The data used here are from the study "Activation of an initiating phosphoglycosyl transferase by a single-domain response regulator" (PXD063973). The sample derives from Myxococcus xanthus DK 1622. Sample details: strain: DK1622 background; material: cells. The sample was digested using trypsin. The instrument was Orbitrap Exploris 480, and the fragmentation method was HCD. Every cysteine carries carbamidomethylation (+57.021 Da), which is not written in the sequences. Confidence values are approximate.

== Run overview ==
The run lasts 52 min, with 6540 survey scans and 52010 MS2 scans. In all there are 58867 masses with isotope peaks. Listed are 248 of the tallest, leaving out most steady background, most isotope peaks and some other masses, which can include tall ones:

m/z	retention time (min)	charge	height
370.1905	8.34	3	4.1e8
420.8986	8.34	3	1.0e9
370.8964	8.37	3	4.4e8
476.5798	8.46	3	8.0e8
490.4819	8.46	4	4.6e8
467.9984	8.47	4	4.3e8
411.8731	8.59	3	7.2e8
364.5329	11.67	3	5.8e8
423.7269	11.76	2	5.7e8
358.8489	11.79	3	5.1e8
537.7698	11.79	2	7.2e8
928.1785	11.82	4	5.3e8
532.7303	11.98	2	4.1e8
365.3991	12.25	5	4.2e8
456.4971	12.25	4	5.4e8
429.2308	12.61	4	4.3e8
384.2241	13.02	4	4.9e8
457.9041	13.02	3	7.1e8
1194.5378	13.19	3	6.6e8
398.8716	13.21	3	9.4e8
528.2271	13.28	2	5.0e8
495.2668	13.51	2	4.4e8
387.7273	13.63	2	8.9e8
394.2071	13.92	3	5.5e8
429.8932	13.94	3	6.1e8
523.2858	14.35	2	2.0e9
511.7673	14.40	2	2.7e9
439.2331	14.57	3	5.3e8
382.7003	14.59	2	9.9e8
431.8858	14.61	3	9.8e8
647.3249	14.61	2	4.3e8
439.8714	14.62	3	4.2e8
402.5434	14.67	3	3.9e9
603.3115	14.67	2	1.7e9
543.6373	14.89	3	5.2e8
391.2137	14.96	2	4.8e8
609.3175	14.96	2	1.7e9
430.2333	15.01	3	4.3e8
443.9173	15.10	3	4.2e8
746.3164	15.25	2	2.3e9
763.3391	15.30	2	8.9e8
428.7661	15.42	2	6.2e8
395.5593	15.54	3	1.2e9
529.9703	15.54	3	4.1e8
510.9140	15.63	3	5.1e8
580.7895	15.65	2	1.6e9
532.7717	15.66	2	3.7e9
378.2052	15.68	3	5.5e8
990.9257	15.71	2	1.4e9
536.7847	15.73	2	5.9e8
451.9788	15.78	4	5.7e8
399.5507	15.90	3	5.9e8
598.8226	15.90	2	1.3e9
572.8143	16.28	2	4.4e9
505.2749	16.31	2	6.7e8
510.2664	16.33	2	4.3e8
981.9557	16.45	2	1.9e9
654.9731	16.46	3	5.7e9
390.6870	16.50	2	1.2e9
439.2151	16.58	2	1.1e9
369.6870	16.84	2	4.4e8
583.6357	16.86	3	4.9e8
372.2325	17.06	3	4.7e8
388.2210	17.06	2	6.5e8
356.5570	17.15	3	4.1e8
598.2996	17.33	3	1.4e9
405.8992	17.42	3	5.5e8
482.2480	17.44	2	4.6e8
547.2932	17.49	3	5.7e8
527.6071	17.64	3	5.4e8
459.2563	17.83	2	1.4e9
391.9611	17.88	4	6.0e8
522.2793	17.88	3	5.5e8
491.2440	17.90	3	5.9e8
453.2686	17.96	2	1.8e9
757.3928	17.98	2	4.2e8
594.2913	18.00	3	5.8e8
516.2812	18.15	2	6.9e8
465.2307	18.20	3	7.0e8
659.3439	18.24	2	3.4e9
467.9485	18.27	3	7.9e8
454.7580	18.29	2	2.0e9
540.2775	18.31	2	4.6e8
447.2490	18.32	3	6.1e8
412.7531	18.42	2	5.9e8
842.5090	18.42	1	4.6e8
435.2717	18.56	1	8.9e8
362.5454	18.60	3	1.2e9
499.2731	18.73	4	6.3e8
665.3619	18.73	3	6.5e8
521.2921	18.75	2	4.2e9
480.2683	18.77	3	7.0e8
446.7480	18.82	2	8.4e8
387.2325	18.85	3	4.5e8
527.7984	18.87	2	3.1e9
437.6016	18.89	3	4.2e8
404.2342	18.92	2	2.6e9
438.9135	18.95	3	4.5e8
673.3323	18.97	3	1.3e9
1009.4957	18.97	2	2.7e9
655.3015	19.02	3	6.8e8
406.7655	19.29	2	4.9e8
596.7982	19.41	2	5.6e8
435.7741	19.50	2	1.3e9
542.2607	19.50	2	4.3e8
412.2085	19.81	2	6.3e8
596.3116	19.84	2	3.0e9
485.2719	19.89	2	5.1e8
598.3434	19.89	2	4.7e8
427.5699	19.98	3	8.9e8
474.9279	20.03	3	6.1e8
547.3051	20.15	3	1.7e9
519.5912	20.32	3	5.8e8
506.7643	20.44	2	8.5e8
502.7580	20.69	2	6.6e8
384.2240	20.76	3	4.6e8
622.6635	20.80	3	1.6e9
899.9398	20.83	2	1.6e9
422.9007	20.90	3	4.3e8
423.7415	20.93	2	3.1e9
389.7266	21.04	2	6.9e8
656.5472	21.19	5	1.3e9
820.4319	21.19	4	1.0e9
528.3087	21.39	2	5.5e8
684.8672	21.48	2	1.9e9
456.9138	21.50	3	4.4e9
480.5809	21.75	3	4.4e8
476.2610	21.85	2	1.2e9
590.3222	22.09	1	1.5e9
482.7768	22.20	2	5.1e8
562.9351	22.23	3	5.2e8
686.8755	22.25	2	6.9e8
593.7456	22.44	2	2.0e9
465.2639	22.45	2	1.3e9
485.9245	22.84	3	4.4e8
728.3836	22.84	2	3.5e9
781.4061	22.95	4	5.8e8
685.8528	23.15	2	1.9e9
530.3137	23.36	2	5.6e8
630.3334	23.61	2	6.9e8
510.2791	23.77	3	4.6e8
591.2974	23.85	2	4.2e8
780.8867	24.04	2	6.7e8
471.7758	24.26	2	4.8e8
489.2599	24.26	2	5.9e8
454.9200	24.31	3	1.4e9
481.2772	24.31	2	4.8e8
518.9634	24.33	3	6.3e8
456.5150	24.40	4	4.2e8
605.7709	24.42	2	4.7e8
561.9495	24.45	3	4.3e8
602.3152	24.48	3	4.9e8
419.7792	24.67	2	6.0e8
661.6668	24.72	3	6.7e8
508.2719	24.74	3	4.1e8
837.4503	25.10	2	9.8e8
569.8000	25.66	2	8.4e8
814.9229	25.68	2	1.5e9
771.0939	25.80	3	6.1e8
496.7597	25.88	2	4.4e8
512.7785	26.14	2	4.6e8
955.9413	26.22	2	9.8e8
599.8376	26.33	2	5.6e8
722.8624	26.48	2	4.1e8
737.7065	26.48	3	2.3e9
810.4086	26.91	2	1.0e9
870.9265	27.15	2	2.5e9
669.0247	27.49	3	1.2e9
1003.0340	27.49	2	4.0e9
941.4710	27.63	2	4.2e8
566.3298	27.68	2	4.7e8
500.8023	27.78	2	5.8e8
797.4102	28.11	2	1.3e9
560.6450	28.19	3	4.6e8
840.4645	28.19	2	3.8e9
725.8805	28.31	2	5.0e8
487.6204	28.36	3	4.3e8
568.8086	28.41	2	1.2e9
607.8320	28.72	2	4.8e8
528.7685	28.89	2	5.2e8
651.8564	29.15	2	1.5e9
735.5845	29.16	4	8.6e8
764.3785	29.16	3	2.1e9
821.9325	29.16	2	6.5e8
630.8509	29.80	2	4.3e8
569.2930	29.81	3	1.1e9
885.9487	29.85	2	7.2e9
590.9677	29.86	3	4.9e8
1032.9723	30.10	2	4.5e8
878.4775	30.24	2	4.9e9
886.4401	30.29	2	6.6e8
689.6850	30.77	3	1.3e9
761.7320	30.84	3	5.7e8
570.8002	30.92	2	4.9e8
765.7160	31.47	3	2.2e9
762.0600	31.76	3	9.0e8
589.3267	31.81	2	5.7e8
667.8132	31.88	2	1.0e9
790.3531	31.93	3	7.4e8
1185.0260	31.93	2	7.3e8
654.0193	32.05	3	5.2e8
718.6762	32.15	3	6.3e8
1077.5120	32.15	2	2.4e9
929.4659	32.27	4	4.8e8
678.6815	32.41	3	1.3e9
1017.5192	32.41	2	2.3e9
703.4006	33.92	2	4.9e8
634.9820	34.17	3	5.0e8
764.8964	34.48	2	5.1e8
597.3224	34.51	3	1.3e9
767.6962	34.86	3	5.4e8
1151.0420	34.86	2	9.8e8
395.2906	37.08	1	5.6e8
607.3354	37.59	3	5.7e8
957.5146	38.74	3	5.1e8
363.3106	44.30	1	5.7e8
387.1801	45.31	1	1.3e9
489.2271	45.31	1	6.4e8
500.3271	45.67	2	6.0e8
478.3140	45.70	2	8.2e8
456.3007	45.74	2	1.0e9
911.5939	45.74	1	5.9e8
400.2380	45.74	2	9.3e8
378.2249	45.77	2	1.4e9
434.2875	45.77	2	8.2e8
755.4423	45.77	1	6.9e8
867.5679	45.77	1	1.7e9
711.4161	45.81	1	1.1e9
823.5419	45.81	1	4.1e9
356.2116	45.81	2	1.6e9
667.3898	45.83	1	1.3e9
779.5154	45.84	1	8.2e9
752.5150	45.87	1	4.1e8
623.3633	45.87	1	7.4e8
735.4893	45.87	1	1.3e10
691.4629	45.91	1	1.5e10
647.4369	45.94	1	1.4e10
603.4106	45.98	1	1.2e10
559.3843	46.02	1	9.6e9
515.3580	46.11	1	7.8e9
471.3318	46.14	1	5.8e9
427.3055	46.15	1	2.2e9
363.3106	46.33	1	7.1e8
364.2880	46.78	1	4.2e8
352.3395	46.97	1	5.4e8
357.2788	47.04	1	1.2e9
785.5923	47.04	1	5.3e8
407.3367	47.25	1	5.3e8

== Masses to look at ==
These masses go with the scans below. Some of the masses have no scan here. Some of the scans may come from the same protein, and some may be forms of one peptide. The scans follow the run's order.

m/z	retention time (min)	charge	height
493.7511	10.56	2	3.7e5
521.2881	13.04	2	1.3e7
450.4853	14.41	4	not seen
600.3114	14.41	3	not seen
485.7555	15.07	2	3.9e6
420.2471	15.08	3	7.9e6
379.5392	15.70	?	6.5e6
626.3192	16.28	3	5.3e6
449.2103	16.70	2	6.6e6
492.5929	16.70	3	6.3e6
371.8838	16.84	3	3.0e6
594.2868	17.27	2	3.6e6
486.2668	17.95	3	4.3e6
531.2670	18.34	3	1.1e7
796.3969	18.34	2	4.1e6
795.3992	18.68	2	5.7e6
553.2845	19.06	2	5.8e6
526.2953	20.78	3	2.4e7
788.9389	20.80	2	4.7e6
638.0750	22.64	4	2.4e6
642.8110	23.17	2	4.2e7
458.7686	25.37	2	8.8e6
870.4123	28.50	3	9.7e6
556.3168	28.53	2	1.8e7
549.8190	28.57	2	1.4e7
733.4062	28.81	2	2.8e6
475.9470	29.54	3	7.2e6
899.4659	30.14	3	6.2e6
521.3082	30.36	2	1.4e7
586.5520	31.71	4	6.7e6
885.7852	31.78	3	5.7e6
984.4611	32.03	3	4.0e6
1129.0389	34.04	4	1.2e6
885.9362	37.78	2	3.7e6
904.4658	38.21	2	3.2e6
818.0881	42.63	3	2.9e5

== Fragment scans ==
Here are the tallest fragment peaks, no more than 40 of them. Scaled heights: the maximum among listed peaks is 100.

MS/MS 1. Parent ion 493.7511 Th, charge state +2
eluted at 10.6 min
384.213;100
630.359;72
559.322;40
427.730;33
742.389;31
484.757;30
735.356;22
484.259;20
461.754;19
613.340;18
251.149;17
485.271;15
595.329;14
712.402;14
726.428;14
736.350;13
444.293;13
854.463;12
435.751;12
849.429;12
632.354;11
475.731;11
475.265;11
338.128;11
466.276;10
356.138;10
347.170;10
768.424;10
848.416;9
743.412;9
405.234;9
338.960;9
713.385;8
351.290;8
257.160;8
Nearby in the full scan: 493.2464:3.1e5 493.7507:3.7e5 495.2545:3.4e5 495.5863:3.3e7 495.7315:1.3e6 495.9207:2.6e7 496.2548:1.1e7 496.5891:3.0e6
Peptide call: HLM(+15.99)EELAK (90%)
Peak assignments:
484.757 prec-H2O(2+)
461.754 prec-CH4SO(2+)
251.149 b2
736.350 y6
849.429 y7

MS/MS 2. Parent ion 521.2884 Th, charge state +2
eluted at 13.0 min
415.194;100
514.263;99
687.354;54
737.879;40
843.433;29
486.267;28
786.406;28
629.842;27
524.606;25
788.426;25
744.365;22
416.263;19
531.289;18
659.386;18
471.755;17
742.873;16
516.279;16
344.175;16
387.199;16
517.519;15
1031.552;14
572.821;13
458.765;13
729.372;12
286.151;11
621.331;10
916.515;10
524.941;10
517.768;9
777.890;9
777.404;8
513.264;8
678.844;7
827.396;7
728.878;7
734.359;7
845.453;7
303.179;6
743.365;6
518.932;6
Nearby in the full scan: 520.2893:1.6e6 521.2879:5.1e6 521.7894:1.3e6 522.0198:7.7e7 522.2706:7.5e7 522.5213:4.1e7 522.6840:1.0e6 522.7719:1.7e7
Peptide call: VVVGPAEGTGR (90%)
Peak assignments:
843.433 y9
744.365 y8
471.755 y10(2+)
344.175 y7(2+)

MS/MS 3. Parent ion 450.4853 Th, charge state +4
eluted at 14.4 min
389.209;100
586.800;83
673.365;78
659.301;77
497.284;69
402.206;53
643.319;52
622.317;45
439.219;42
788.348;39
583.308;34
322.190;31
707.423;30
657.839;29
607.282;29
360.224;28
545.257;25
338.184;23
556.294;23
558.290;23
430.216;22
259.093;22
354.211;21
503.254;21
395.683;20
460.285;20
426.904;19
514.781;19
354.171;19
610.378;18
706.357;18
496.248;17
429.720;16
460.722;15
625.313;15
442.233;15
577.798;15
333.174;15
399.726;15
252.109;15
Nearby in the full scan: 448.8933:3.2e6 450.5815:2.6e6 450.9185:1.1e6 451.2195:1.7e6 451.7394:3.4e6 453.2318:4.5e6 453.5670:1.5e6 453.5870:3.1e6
Peptide call: EEILAAGGSLSHHHGVGK (90%)
Peak assignments:
586.800 y12(2+)
497.284 y5
622.317 y13(2+)
657.839 y14(2+)
360.224 y4
338.184 internal LSH
556.294 b5
558.290 y11(2+)
259.093 b2
429.720 y8(2+)
577.798 y12-H2O(2+)

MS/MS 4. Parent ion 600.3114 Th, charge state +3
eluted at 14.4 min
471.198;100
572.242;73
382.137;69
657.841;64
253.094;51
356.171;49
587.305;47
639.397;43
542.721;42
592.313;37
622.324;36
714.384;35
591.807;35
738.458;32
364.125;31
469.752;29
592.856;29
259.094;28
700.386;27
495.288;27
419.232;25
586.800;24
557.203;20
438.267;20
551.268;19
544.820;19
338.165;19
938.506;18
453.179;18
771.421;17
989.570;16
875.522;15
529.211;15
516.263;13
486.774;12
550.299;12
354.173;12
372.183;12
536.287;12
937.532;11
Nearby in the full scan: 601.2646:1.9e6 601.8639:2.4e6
The same neutral mass as scan 3, at another charge and at about the same time. Shared peaks include scan 3's b2, y12(2+), y13(2+) and y14(2+).
Peptide call: EEILAAGGSLSHHHGVGK (90%)
Peak assignments:
657.841 y14(2+)
622.324 y13(2+)
714.384 y15(2+)
259.094 b2
586.800 y12(2+)
372.183 b3

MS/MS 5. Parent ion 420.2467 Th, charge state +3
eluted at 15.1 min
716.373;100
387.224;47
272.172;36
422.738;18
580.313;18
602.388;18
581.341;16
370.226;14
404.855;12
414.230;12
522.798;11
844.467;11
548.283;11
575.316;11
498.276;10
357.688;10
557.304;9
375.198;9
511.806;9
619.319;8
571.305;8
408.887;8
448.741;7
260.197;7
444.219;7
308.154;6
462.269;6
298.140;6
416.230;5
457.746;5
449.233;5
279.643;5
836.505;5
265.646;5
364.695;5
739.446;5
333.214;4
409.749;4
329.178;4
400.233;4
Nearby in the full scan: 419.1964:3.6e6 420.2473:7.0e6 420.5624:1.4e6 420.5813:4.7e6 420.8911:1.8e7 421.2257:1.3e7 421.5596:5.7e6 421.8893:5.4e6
Peptide call: VHVSPHGLVSVK (99%)
Peak assignments:
387.224 y11(3+)
602.388 y6
370.226 y7(2+)
414.230 b8(2+)
498.276 b10-H2O(2+)
357.688 b7(2+)
511.806 y10(2+)
462.269 y9(2+)
836.505 y8
739.446 y7
333.214 y3
409.749 y8-H2O(2+)
329.178 b6(2+)
Likely also present: TDTVKPAFEPR (3+), giving y2 272.172, y4 548.283, y5 619.319, y6 716.373, y7 844.467

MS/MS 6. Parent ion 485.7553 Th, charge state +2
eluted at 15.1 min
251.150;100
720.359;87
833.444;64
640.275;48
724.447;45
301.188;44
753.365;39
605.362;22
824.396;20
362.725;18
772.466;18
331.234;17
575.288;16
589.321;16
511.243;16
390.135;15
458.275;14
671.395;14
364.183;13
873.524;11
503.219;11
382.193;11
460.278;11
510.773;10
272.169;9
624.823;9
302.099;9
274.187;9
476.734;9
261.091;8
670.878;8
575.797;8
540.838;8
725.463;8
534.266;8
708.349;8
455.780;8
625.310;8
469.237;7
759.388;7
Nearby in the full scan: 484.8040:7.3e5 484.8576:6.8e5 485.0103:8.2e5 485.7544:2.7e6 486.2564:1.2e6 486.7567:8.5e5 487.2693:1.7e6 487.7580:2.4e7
Relative to scan 1, the neutral mass is about 15.99 Da lighter. The peaks in common include scan 1's b2. Moved by the same mass: that scan's y6 to 720.359, y7 to 833.444.
Peptide call: HLMEELAK (99%)
Peak assignments:
251.150 b2
720.359 y6
833.444 y7
640.275 b5
753.365 b6
824.396 b7
331.234 y3
589.321 y5
390.135 internal MEE
364.183 b3-H2O
503.219 internal LMEE
382.193 b3
460.278 y4
261.091 internal ME

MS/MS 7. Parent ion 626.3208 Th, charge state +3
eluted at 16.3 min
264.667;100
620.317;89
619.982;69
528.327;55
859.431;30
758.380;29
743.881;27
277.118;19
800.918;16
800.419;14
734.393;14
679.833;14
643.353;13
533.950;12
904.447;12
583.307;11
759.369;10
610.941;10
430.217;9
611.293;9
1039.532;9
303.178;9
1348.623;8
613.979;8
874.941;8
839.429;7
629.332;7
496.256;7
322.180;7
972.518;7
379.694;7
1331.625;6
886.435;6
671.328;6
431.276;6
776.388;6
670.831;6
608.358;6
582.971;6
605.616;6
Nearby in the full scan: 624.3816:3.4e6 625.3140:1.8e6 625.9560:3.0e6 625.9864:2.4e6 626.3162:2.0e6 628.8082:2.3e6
Peptide call: EFLKEEQLTDDPKQR isolated at M+1 (99%)
Peak assignments:
264.667 y4(2+)
620.317 prec-NH3(3+)
619.982 prec-H2O(3+)
528.327 y4
859.431 y7
758.380 y6
743.881 y12(2+)
277.118 b2
800.918 y13(2+) 13C
800.419 y13(2+)
679.833 y11(2+)
643.353 y5
533.950 y13(3+)
904.447 b7
583.307 y14(3+) 13C
430.217 y7(2+)
303.178 y2
1348.623 b11
629.332 b5-H2O
496.256 y12(3+)
322.180 y5(2+)
972.518 y8
379.694 y6(2+)
886.435 b7-H2O
671.328 y11-H2O(2+) 13C
431.276 y3
776.388 b6
670.831 y11-H2O(2+)
582.971 y14(3+)

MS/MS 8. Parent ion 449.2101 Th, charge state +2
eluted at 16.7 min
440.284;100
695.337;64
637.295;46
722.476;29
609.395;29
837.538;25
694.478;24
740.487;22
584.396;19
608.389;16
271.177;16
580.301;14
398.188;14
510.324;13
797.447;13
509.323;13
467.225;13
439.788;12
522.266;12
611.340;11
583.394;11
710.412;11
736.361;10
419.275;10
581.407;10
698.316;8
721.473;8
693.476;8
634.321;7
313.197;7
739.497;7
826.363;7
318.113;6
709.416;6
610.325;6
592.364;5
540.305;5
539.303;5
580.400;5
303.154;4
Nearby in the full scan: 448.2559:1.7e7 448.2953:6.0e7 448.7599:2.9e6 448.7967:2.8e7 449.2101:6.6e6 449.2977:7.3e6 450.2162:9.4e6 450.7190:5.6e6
Peptide call: AMDLYER (95%)
Peak assignments:
695.337 y5
467.225 y3
318.113 b3
Likely also present: RGVPVVLR (2+), giving b3 313.197, b5 509.323, y5 583.394, b6 608.389, b7 721.473

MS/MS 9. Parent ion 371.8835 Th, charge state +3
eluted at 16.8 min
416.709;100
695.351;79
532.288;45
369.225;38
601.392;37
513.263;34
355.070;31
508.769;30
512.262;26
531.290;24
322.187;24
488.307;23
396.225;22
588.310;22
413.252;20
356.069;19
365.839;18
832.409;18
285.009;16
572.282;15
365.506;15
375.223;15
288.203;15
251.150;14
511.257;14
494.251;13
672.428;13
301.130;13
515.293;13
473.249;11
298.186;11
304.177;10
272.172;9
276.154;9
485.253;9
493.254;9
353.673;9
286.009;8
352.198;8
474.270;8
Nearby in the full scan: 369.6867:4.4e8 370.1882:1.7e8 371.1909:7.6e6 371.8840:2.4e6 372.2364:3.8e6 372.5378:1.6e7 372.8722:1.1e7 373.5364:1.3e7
Peptide call: KGLNLGGGEIR (90%)
Peak assignments:
531.290 y5
396.225 b4-NH3
588.310 y6
413.252 b4
288.203 y2
474.270 y4
Likely also present: VAIHYYPPR (3+), giving y2 272.172, y3 369.225, y4 532.288, y5 695.351, y6 832.409

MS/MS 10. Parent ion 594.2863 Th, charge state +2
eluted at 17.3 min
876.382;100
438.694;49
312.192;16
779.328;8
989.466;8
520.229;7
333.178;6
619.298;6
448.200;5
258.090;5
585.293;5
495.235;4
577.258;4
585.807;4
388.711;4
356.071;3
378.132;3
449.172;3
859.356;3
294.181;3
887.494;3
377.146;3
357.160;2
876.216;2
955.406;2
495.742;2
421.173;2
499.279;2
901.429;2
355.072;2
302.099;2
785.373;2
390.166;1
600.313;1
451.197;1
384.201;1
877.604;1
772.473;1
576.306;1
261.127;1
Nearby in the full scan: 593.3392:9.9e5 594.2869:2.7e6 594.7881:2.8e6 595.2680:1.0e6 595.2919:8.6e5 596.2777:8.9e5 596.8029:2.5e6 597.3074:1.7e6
Peptide call: TPIPCVACNR (99%)
Peak assignments:
876.382 y7
438.694 y7(2+)
312.192 b3
779.328 y6
989.466 y8
520.229 y4
619.298 y5
258.090 internal PC
495.235 y8(2+)
859.356 y7-NH3
294.181 b3-H2O
357.160 internal PCV
390.166 y6(2+)

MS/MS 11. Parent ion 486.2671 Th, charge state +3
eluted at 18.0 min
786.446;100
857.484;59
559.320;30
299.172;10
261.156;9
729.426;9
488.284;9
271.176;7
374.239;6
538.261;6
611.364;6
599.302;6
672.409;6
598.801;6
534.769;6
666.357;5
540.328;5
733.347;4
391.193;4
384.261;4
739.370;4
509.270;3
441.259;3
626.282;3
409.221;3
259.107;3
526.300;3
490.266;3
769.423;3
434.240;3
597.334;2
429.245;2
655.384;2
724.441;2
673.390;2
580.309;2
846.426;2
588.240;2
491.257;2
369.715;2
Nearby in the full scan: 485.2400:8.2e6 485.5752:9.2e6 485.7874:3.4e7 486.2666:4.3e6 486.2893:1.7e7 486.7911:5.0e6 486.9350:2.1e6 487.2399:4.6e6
Peptide call: RLGNVALNEVSER (90%)
Peak assignments:
611.364 b6
540.328 b5
733.347 y6
391.193 y3
441.259 b4
490.266 y4
724.441 b7
846.426 y7
Likely also present: IAGGIANIGGK (2+), giving y3 261.156, b4 299.172, y4 374.239, y5 488.284, y6 559.320, b7 597.334, y7 672.409, y8 729.426, y9 786.446, y10 857.484

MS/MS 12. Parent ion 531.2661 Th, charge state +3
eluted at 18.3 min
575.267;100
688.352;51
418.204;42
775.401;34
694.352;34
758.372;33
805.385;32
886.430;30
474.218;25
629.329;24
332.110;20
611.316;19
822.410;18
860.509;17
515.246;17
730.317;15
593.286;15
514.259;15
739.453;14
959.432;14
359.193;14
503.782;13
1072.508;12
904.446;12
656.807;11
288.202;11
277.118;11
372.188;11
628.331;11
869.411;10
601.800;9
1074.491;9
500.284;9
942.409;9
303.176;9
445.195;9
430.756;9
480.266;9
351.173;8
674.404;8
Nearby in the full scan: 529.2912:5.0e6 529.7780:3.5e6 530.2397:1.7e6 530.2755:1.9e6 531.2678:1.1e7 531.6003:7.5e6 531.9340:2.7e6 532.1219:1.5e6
Peptide call: EFLKEEQLTDDPK (99%)
Peak assignments:
575.267 y5
688.352 y6
758.372 b6-H2O
886.430 b7-H2O
474.218 y4
629.329 b5-H2O
332.110 internal TDD
515.246 internal KEEQ
593.286 y10-NH3(2+)
359.193 y3
904.446 b7
277.118 b2
372.188 b3-H2O
601.800 y10(2+)
1074.491 y9
500.284 b4-H2O
445.195 internal LTDD

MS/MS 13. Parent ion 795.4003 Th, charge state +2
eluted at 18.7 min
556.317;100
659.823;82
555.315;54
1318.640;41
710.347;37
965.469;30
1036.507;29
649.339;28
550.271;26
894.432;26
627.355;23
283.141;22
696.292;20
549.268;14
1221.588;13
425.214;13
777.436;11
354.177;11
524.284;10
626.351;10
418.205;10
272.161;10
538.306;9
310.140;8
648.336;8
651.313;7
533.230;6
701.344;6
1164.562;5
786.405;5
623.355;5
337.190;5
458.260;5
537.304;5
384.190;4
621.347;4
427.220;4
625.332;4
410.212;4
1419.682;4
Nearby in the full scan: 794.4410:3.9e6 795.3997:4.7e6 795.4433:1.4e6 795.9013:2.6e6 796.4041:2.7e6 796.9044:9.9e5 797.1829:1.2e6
Peptide call: AVTPGQAAVVYDQDR (99%)
Peak assignments:
659.823 y12(2+)
1318.640 y12
710.347 y13(2+)
965.469 y8
1036.507 y9
894.432 y7
283.141 internal PGQ
696.292 y5
1221.588 y11
425.214 internal PGQAA
354.177 internal PGQA
524.284 internal PGQAAV
418.205 y3
272.161 b3
651.313 y12-NH3(2+)
533.230 y4
701.344 y13-H2O(2+)
1164.562 y10
384.190 internal TPGQ
625.332 b7
1419.682 y13

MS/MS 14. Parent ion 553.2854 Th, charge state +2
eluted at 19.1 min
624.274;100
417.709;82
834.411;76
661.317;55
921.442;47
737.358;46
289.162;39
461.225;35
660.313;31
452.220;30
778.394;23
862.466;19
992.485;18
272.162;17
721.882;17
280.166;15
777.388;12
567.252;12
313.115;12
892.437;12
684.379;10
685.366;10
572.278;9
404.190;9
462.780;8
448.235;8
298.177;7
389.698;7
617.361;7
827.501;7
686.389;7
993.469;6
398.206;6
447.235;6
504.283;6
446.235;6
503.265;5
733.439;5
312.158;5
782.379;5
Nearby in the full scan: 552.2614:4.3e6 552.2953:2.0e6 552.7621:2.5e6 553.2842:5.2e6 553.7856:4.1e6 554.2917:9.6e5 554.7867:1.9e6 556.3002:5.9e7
Peptide call: LASPLGYDNR (99%)
Peak assignments:
624.274 y5
417.709 y7(2+)
834.411 y7
921.442 y8
737.358 y6
289.162 y2
461.225 y8(2+)
452.220 y8-H2O(2+)
992.485 y9
272.162 b3
280.166 internal SPL-H2O
567.252 y4
684.379 b7-H2O
404.190 y3
298.177 internal SPL

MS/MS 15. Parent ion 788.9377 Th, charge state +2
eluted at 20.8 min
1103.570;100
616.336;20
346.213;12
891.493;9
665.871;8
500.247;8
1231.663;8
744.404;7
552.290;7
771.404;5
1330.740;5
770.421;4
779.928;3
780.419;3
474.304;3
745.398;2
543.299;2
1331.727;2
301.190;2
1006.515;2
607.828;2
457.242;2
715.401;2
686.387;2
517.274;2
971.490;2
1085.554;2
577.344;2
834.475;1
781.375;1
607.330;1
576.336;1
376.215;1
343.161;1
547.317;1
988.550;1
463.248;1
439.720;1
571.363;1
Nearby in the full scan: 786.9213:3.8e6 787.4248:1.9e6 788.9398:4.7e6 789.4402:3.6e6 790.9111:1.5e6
Peptide call: FVVKPDGSTVLTGTR (99%)
Peak assignments:
1103.570 y11
616.336 y12(2+)
346.213 b3
891.493 y9
665.871 y13(2+)
1231.663 y12
552.290 y11(2+)
1330.740 y13
779.928 prec-H2O(2+)
780.419 prec-NH3(2+)
474.304 b4
1006.515 y10
607.828 y12-NH3(2+)
457.242 b9-H2O(2+)
715.401 y14(2+)
686.387 b6
1085.554 y11-H2O
834.475 y8
607.330 y12-H2O(2+)
547.317 y5
571.363 b5

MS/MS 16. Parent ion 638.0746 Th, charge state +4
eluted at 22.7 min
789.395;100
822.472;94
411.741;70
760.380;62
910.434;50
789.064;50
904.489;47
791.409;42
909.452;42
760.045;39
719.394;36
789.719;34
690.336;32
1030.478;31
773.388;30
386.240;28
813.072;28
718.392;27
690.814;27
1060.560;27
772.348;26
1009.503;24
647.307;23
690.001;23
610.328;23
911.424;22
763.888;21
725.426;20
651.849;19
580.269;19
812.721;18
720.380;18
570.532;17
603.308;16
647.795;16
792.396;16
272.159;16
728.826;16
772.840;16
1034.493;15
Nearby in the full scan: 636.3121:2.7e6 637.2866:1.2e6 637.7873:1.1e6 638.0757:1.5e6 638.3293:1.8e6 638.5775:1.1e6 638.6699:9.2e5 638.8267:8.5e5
Peptide call: LASPLGYDNRNEPHYPPEIPAAK (90%)
Peak assignments:
789.395 y21(3+) 13C
822.472 y8
411.741 y8(2+)
760.380 y20(3+) 13C
789.064 y21(3+)
760.045 y20(3+)
690.336 y18(3+) 13C
386.240 y4
690.001 y18(3+)
610.328 y11(2+)
725.426 y7
272.159 b3
1034.493 y18(2+)

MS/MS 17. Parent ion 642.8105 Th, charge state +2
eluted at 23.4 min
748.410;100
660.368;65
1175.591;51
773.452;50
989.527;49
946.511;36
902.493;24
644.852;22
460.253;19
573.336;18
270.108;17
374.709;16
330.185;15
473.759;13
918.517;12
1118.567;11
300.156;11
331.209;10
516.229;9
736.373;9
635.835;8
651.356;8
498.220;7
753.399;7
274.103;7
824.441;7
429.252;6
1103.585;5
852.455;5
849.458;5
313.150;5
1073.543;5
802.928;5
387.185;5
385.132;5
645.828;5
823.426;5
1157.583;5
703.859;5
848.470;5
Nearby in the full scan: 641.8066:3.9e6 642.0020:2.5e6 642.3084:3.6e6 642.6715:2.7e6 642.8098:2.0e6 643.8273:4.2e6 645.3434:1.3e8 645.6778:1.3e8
Peptide call: unidentified

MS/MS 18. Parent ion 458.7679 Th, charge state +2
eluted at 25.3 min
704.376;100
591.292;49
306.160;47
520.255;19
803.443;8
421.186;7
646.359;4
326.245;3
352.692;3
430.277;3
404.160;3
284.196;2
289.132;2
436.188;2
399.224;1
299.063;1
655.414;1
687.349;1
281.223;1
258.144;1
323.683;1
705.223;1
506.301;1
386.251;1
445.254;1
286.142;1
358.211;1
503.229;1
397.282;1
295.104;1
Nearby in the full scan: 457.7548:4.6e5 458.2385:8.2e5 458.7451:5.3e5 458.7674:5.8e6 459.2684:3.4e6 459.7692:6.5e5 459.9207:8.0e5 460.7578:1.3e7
Peptide call: LVIAVDMR (99%)
Peak assignments:
704.376 y6
591.292 y5
306.160 y2
520.255 y4
803.443 y7
421.186 y3
326.245 b3
352.692 y6(2+)
404.160 y3-NH3
284.196 internal VIA
289.132 y2-NH3
399.224 internal IAVD
687.349 y6-NH3
286.142 internal AVD
503.229 y4-NH3
397.282 b4

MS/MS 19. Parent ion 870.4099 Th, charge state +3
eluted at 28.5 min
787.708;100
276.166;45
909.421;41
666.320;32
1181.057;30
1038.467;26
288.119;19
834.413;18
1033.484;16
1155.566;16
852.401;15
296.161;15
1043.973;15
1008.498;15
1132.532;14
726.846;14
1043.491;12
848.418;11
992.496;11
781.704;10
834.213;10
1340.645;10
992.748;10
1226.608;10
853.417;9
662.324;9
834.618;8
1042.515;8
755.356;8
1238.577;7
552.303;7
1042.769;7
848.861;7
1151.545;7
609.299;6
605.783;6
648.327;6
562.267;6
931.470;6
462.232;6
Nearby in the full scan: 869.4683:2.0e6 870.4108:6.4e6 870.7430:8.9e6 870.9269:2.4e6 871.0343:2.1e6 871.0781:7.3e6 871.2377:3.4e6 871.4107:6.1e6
Peptide call: FTPPTPAASKDEESLEGWGFADTR (99%)
Peak assignments:
787.708 y22(3+)
276.166 y2
909.421 y8
666.320 y6
1181.057 y22(2+)
1038.467 y9
1033.484 y19(2+)
852.401 y7
296.161 internal TPP
1132.532 y21(2+)
755.356 y21(3+)
1238.577 y11
1151.545 y10
609.299 y5
462.232 y4
Likely also present: SEALNAFGNDAVYIEK (2+), giving b3 288.119, y4 552.303, y9 1008.498, y10 1155.566, y11 1226.608, y12 1340.645

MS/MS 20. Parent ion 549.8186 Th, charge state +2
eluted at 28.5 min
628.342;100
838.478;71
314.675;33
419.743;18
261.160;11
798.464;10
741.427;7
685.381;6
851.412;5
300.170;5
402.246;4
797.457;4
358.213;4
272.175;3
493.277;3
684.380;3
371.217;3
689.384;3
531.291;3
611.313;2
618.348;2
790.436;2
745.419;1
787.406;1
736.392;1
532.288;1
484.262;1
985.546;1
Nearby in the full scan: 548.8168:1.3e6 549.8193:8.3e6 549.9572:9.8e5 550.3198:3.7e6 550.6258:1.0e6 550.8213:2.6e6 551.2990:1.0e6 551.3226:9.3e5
Peptide call: LFPLPEVQR (99%)
Peak assignments:
628.342 y5
838.478 y7
314.675 y5(2+)
419.743 y7(2+)
261.160 b2
741.427 y6
402.246 y3
358.213 b3
493.277 y8(2+)
371.217 y6(2+)
531.291 y4
611.313 y5-NH3
985.546 y8

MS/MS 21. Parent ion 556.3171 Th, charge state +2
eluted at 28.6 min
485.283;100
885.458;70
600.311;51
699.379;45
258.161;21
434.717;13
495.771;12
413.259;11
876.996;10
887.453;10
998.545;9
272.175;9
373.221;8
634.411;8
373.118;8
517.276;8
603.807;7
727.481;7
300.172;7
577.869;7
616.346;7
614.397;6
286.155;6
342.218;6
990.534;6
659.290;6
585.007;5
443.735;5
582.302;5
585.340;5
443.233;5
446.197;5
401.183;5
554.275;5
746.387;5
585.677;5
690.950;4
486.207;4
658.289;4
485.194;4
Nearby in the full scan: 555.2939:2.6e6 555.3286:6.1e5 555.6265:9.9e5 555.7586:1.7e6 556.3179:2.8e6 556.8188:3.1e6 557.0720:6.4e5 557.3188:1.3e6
Peptide call: ILWVDPVNR (99%)
Peak assignments:
485.283 y4
885.458 y7
600.311 y5
699.379 y6
258.161 internal WV-CO
434.717 y7-NH3(2+)
413.259 b3
998.545 y8
272.175 internal LW-CO
300.172 internal LW
286.155 internal WV
443.735 y7(2+) 13C
582.302 y5-H2O
443.233 y7(2+)
401.183 internal WVD

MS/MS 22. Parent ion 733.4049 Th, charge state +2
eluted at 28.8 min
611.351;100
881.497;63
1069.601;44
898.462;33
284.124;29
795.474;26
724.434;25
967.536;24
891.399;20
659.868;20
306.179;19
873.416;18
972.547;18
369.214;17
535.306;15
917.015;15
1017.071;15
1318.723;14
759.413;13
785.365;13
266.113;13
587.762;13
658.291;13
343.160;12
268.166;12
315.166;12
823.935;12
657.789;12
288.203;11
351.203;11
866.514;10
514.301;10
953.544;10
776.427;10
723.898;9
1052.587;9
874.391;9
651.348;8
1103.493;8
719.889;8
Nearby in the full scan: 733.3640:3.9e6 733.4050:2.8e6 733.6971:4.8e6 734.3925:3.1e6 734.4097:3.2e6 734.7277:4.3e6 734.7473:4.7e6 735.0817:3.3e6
Peptide call: EGPLPADVTGVIAAR (60%)
Peak assignments:
1069.601 y11
284.124 b3
659.868 y14-H2O(2+)
972.547 y10
535.306 y11(2+)
1318.723 y14-H2O
266.113 b3-H2O
268.166 internal GPL
1052.587 y11-NH3
Likely also present: FVHFDSSAPDAASAALPPELR (3+), giving y2 288.203, y4 514.301, y5 611.351, y6 724.434, y7 795.474, y8 866.514, b8 891.399, y9 953.544

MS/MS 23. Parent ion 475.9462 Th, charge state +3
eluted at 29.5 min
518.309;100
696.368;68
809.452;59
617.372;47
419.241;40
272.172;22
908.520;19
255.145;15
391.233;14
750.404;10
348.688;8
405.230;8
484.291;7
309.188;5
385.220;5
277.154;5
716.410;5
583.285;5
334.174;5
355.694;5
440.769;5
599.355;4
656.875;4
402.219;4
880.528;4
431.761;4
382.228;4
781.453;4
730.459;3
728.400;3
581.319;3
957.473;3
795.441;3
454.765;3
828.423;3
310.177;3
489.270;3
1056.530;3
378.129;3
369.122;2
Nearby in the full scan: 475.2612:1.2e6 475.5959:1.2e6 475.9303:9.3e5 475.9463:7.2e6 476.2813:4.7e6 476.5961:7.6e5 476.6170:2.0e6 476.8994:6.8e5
Peptide call: LDRVPDLVVFPR (99%)
Peak assignments:
518.309 y4
696.368 b6
809.452 b7
617.372 y5
419.241 y3
272.172 y2
908.520 b8
255.145 y2-NH3
348.688 b6(2+)
405.230 b7(2+)
484.291 b4
385.220 b3
599.355 y10(2+)
656.875 y11(2+)
402.219 y3-NH3
880.528 a8
781.453 a7
730.459 y6
454.765 b8(2+)

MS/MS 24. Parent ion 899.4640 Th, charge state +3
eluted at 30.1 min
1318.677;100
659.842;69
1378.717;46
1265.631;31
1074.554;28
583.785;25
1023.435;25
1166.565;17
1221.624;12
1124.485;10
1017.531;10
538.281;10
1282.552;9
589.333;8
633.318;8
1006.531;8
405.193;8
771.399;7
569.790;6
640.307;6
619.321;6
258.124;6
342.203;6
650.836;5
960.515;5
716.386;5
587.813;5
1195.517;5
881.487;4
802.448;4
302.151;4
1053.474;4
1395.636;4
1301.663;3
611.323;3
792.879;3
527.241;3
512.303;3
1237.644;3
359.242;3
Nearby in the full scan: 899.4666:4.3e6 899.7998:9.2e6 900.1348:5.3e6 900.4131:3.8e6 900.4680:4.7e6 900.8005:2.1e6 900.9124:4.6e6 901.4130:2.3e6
Peptide call: LVEVATQHGACVIPFGGGTNVTEALR (99%)
Peak assignments:
1318.677 y13
659.842 y13(2+)
1378.717 b13
1265.631 b12
1074.554 y11
583.785 b11(2+)
1166.565 b11
1221.624 y12
1017.531 y10
589.333 y5
633.318 b12(2+)
1006.531 b10
342.203 b3
650.836 y13-H2O(2+)
960.515 y9
716.386 y14(2+)
802.448 y7
302.151 internal PFG
1301.663 y13-NH3
611.323 y12(2+)
512.303 b5
1237.644 a12
359.242 y3
Likely also present: AWFLSATPSVCTGCSR (2+), giving b2 258.124, b3 405.193, y9 1023.435, y10 1124.485, y11 1195.517, y12 1282.552, y13 1395.636

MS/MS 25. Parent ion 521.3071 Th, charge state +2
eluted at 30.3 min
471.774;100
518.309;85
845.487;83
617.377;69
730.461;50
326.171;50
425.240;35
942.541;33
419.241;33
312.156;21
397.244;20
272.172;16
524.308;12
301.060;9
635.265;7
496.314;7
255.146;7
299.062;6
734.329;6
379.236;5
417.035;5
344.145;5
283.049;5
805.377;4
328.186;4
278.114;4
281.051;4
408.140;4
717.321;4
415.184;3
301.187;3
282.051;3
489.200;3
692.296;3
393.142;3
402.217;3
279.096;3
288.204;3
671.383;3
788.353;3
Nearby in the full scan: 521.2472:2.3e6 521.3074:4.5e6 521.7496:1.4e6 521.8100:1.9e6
Compared with scan 23, this peptide measures about 384.22 Da lighter. The peaks in common include that scan's y2, y3, y4, y5 and y6. Shifted by that mass: scan 23's b6 to 312.156 (b3 here), b7 to 425.240 (b4 here), b8 to 524.308 (b5 here).
Peptide call: VPDLVVFPR (99%)
Peak assignments:
471.774 y8(2+)
518.309 y4
845.487 y7
617.377 y5
730.461 y6
326.171 internal PDL
425.240 b4
942.541 y8
419.241 y3
312.156 b3
397.244 a4
272.172 y2
524.308 b5
496.314 a5
255.146 y2-NH3
328.186 internal DLV
402.217 y3-NH3

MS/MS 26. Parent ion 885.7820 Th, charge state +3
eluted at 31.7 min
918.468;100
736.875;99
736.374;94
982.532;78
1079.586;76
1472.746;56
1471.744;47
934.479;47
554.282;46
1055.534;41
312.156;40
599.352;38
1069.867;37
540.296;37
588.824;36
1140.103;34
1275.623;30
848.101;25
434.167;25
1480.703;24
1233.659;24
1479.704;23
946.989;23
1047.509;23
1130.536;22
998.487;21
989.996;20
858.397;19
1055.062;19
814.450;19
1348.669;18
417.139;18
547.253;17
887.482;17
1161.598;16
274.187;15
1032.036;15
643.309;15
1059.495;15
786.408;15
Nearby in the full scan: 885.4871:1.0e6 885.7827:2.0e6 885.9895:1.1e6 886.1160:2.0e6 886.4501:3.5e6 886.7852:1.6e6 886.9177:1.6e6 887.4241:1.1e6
Peptide call: DNFGLLQPHWVDGPPPASQPVEVR (99%)
Peak assignments:
982.532 y9
1079.586 y10
934.479 y17(2+)
599.352 y5
540.296 y10(2+)
588.824 y11(2+)
1140.103 y21(2+)
434.167 b4
1480.703 b13 13C
1233.659 y12
1479.704 b13
989.996 y18-NH3(2+)
814.450 y7
417.139 b4-NH3
547.253 b5
274.187 y2
643.309 b6-NH3
Likely also present: EAVPVDLEPLGNDQFK (2+), giving y8 918.468, y9 1047.509, y11 1275.623, y13 1471.744

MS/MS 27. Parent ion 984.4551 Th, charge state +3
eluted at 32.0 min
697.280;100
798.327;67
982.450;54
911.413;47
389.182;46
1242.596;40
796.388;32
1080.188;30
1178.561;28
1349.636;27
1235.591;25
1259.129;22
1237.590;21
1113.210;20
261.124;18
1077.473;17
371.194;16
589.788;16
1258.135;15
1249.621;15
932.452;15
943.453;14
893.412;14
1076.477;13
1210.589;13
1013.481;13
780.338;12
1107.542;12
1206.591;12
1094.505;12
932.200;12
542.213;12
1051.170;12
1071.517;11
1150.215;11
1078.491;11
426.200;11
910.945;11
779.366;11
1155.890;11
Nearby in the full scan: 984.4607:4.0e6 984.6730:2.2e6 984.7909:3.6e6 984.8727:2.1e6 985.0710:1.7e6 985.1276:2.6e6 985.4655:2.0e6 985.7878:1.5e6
Peptide call: AAIDPDNVFGASNCGINGPVALTPDEEAH (90%)
Peak assignments:
697.280 y6
798.327 y7
982.450 y9
911.413 y8
796.388 b8
1178.561 y11
1349.636 y13
1235.591 y12
371.194 b4
589.788 y11(2+)
943.453 b9
542.213 internal PDEEA
1071.517 b11
1078.491 y21(2+)
426.200 internal PDNV

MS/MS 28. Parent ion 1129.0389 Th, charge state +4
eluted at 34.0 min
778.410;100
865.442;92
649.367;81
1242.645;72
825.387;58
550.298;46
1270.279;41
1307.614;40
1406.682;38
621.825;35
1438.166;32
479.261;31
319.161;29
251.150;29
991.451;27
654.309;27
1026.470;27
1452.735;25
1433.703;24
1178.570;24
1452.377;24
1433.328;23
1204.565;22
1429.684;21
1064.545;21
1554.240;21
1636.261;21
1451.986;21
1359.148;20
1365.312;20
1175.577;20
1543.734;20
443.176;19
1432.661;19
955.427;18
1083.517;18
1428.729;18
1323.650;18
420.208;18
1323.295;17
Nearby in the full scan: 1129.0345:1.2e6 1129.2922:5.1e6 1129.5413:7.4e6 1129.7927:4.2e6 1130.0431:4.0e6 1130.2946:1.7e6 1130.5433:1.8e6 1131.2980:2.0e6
Peptide call: none found

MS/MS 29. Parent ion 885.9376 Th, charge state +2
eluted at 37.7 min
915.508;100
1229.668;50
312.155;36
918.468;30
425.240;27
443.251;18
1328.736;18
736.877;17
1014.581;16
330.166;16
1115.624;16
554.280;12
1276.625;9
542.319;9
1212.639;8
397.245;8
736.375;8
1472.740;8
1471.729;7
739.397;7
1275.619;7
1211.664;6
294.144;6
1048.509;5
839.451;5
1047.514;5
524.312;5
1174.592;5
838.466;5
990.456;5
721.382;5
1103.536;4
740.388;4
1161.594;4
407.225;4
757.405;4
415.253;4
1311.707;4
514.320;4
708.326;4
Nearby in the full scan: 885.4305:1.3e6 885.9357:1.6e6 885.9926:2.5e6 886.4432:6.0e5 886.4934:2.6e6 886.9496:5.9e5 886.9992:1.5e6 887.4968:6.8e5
Peptide call: not identified
Some peaks fit a peptide that may have been co-isolated: EVTLVNTVPSAMGALLR (2+), giving b3 330.166, b4 443.251, b5 542.319, b7 757.405, y9 915.508, y10 1014.581, y11 1115.624, y12 1229.668, y13 1328.736

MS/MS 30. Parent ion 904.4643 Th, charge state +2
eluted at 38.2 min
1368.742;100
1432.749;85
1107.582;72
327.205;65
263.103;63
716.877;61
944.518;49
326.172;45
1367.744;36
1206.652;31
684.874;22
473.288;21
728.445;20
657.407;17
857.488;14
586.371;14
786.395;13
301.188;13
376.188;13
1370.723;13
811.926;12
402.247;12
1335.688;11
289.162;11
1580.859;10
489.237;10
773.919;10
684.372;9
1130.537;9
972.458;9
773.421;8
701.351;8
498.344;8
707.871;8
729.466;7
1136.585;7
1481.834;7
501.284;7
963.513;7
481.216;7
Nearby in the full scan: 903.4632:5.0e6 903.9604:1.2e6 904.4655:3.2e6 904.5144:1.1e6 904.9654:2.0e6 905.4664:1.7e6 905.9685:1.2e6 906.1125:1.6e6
Peptide call: DFLPEVYSEAALALNR (99%)
Peak assignments:
1432.749 y13
1107.582 y10
327.205 internal AALA
263.103 b2
716.877 y13(2+)
944.518 y9
326.172 internal PEV
1206.652 y11
473.288 y4
728.445 y7
657.407 y6
857.488 y8
586.371 y5
376.188 b3
402.247 y3
1335.688 y12
289.162 y2
489.237 internal PEVY
773.919 y14(2+) 13C
773.421 y14(2+)
701.351 b6
707.871 y13-H2O(2+)

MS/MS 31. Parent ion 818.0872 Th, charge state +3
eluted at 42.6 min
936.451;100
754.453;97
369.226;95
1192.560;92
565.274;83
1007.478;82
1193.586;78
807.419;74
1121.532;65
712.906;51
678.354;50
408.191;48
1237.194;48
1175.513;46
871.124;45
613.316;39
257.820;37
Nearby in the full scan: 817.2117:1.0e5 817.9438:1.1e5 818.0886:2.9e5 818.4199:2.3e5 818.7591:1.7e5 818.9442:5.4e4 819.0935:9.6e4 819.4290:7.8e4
Peptide call: AVAQTLGIPFYVANAEEIFQDR (90%)
Peak assignments:
936.451 y7
754.453 b8
1192.560 y10
565.274 y4
1007.478 y8
1121.532 y9
678.354 y5
408.191 internal PFY
1175.513 y10-NH3

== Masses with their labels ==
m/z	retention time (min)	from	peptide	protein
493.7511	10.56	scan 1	HLM(+15.99)EELAK	Oxidase, FAD binding (Q1DBP5)
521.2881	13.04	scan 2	VVVGPAEGTGR	mnmA
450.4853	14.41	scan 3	EEILAAGGSLSHHHGVGK	Oxidase, FAD binding (Q1DBP5)
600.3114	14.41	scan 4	EEILAAGGSLSHHHGVGK	Oxidase, FAD binding (Q1DBP5)
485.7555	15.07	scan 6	HLMEELAK	Oxidase, FAD binding (Q1DBP5)
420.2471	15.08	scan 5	VHVSPHGLVSVK	mnmA
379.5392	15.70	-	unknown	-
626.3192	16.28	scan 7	EFLKEEQLTDDPKQR isolated at M+1	Oxidase, FAD binding (Q1DBP5)
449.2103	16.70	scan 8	AMDLYER	Oxidase, FAD binding (Q1DBP5)
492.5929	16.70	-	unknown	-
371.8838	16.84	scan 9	KGLNLGGGEIR	mnmA
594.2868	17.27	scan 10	TPIPCVACNR	mnmA
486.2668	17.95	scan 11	RLGNVALNEVSER	Oxidase, FAD binding (Q1DBP5)
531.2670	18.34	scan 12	EFLKEEQLTDDPK	Oxidase, FAD binding (Q1DBP5)
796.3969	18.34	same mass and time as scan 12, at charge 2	EFLKEEQLTDDPK	Oxidase, FAD binding (Q1DBP5)
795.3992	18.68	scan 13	AVTPGQAAVVYDQDR	mnmA
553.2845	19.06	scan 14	LASPLGYDNR	Oxidase, FAD binding (Q1DBP5)
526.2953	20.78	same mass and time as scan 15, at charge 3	FVVKPDGSTVLTGTR	Oxidase, FAD binding (Q1DBP5)
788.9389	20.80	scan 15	FVVKPDGSTVLTGTR	Oxidase, FAD binding (Q1DBP5)
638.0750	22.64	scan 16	LASPLGYDNRNEPHYPPEIPAAK	Oxidase, FAD binding (Q1DBP5)
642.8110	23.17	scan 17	unknown	-
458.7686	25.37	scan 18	LVIAVDMR	Oxidase, FAD binding (Q1DBP5)
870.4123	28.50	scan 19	FTPPTPAASKDEESLEGWGFADTR	Oxidase, FAD binding (Q1DBP5)
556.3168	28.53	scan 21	ILWVDPVNR	Oxidase, FAD binding (Q1DBP5)
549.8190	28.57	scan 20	LFPLPEVQR	Oxidase, FAD binding (Q1DBP5)
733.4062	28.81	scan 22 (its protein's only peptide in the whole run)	EGPLPADVTGVIAAR (uncertain)	non-specific serine/threonine protein kinase (Q1CYT1), if the peptide is right (rests on one peptide)
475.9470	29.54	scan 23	LDRVPDLVVFPR	Oxidase, FAD binding (Q1DBP5)
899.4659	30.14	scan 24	LVEVATQHGACVIPFGGGTNVTEALR	Oxidase, FAD binding (Q1DBP5)
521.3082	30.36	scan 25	VPDLVVFPR	Oxidase, FAD binding (Q1DBP5)
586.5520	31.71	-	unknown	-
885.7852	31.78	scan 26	DNFGLLQPHWVDGPPPASQPVEVR	mnmA
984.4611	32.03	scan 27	AAIDPDNVFGASNCGINGPVALTPDEEAH	Oxidase, FAD binding (Q1DBP5)
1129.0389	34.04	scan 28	unknown	-
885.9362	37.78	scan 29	unknown	-
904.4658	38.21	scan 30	DFLPEVYSEAALALNR	Oxidase, FAD binding (Q1DBP5)
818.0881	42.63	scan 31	AVAQTLGIPFYVANAEEIFQDR	mnmA

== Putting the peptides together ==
- Scans 1, 3, 4, 6, 7, 8, 11, 12, 14, 15, 16, 18, 19, 20, 21, 23, 24, 25, 27 and 30: 18 peptides of Oxidase, FAD binding (MXAN_1676, Q1DBP5). These scans cover residues 10-22, 37-75, 94-116, 127-141, 161-172, 180-205, 213-220, 225-233, 245-252, 340-348, 496-502, 563-580, 584-599 and 603-631 of its 631 residues.
- Scans 2, 5, 9, 10, 13, 26 and 31: 7 peptides of tRNA-specific 2-thiouridylase MnmA (mnmA, Q1D6N0). These scans cover residues 57-78, 92-101, 240-250, 262-296, 308-319 and 326-340 of its 348 residues.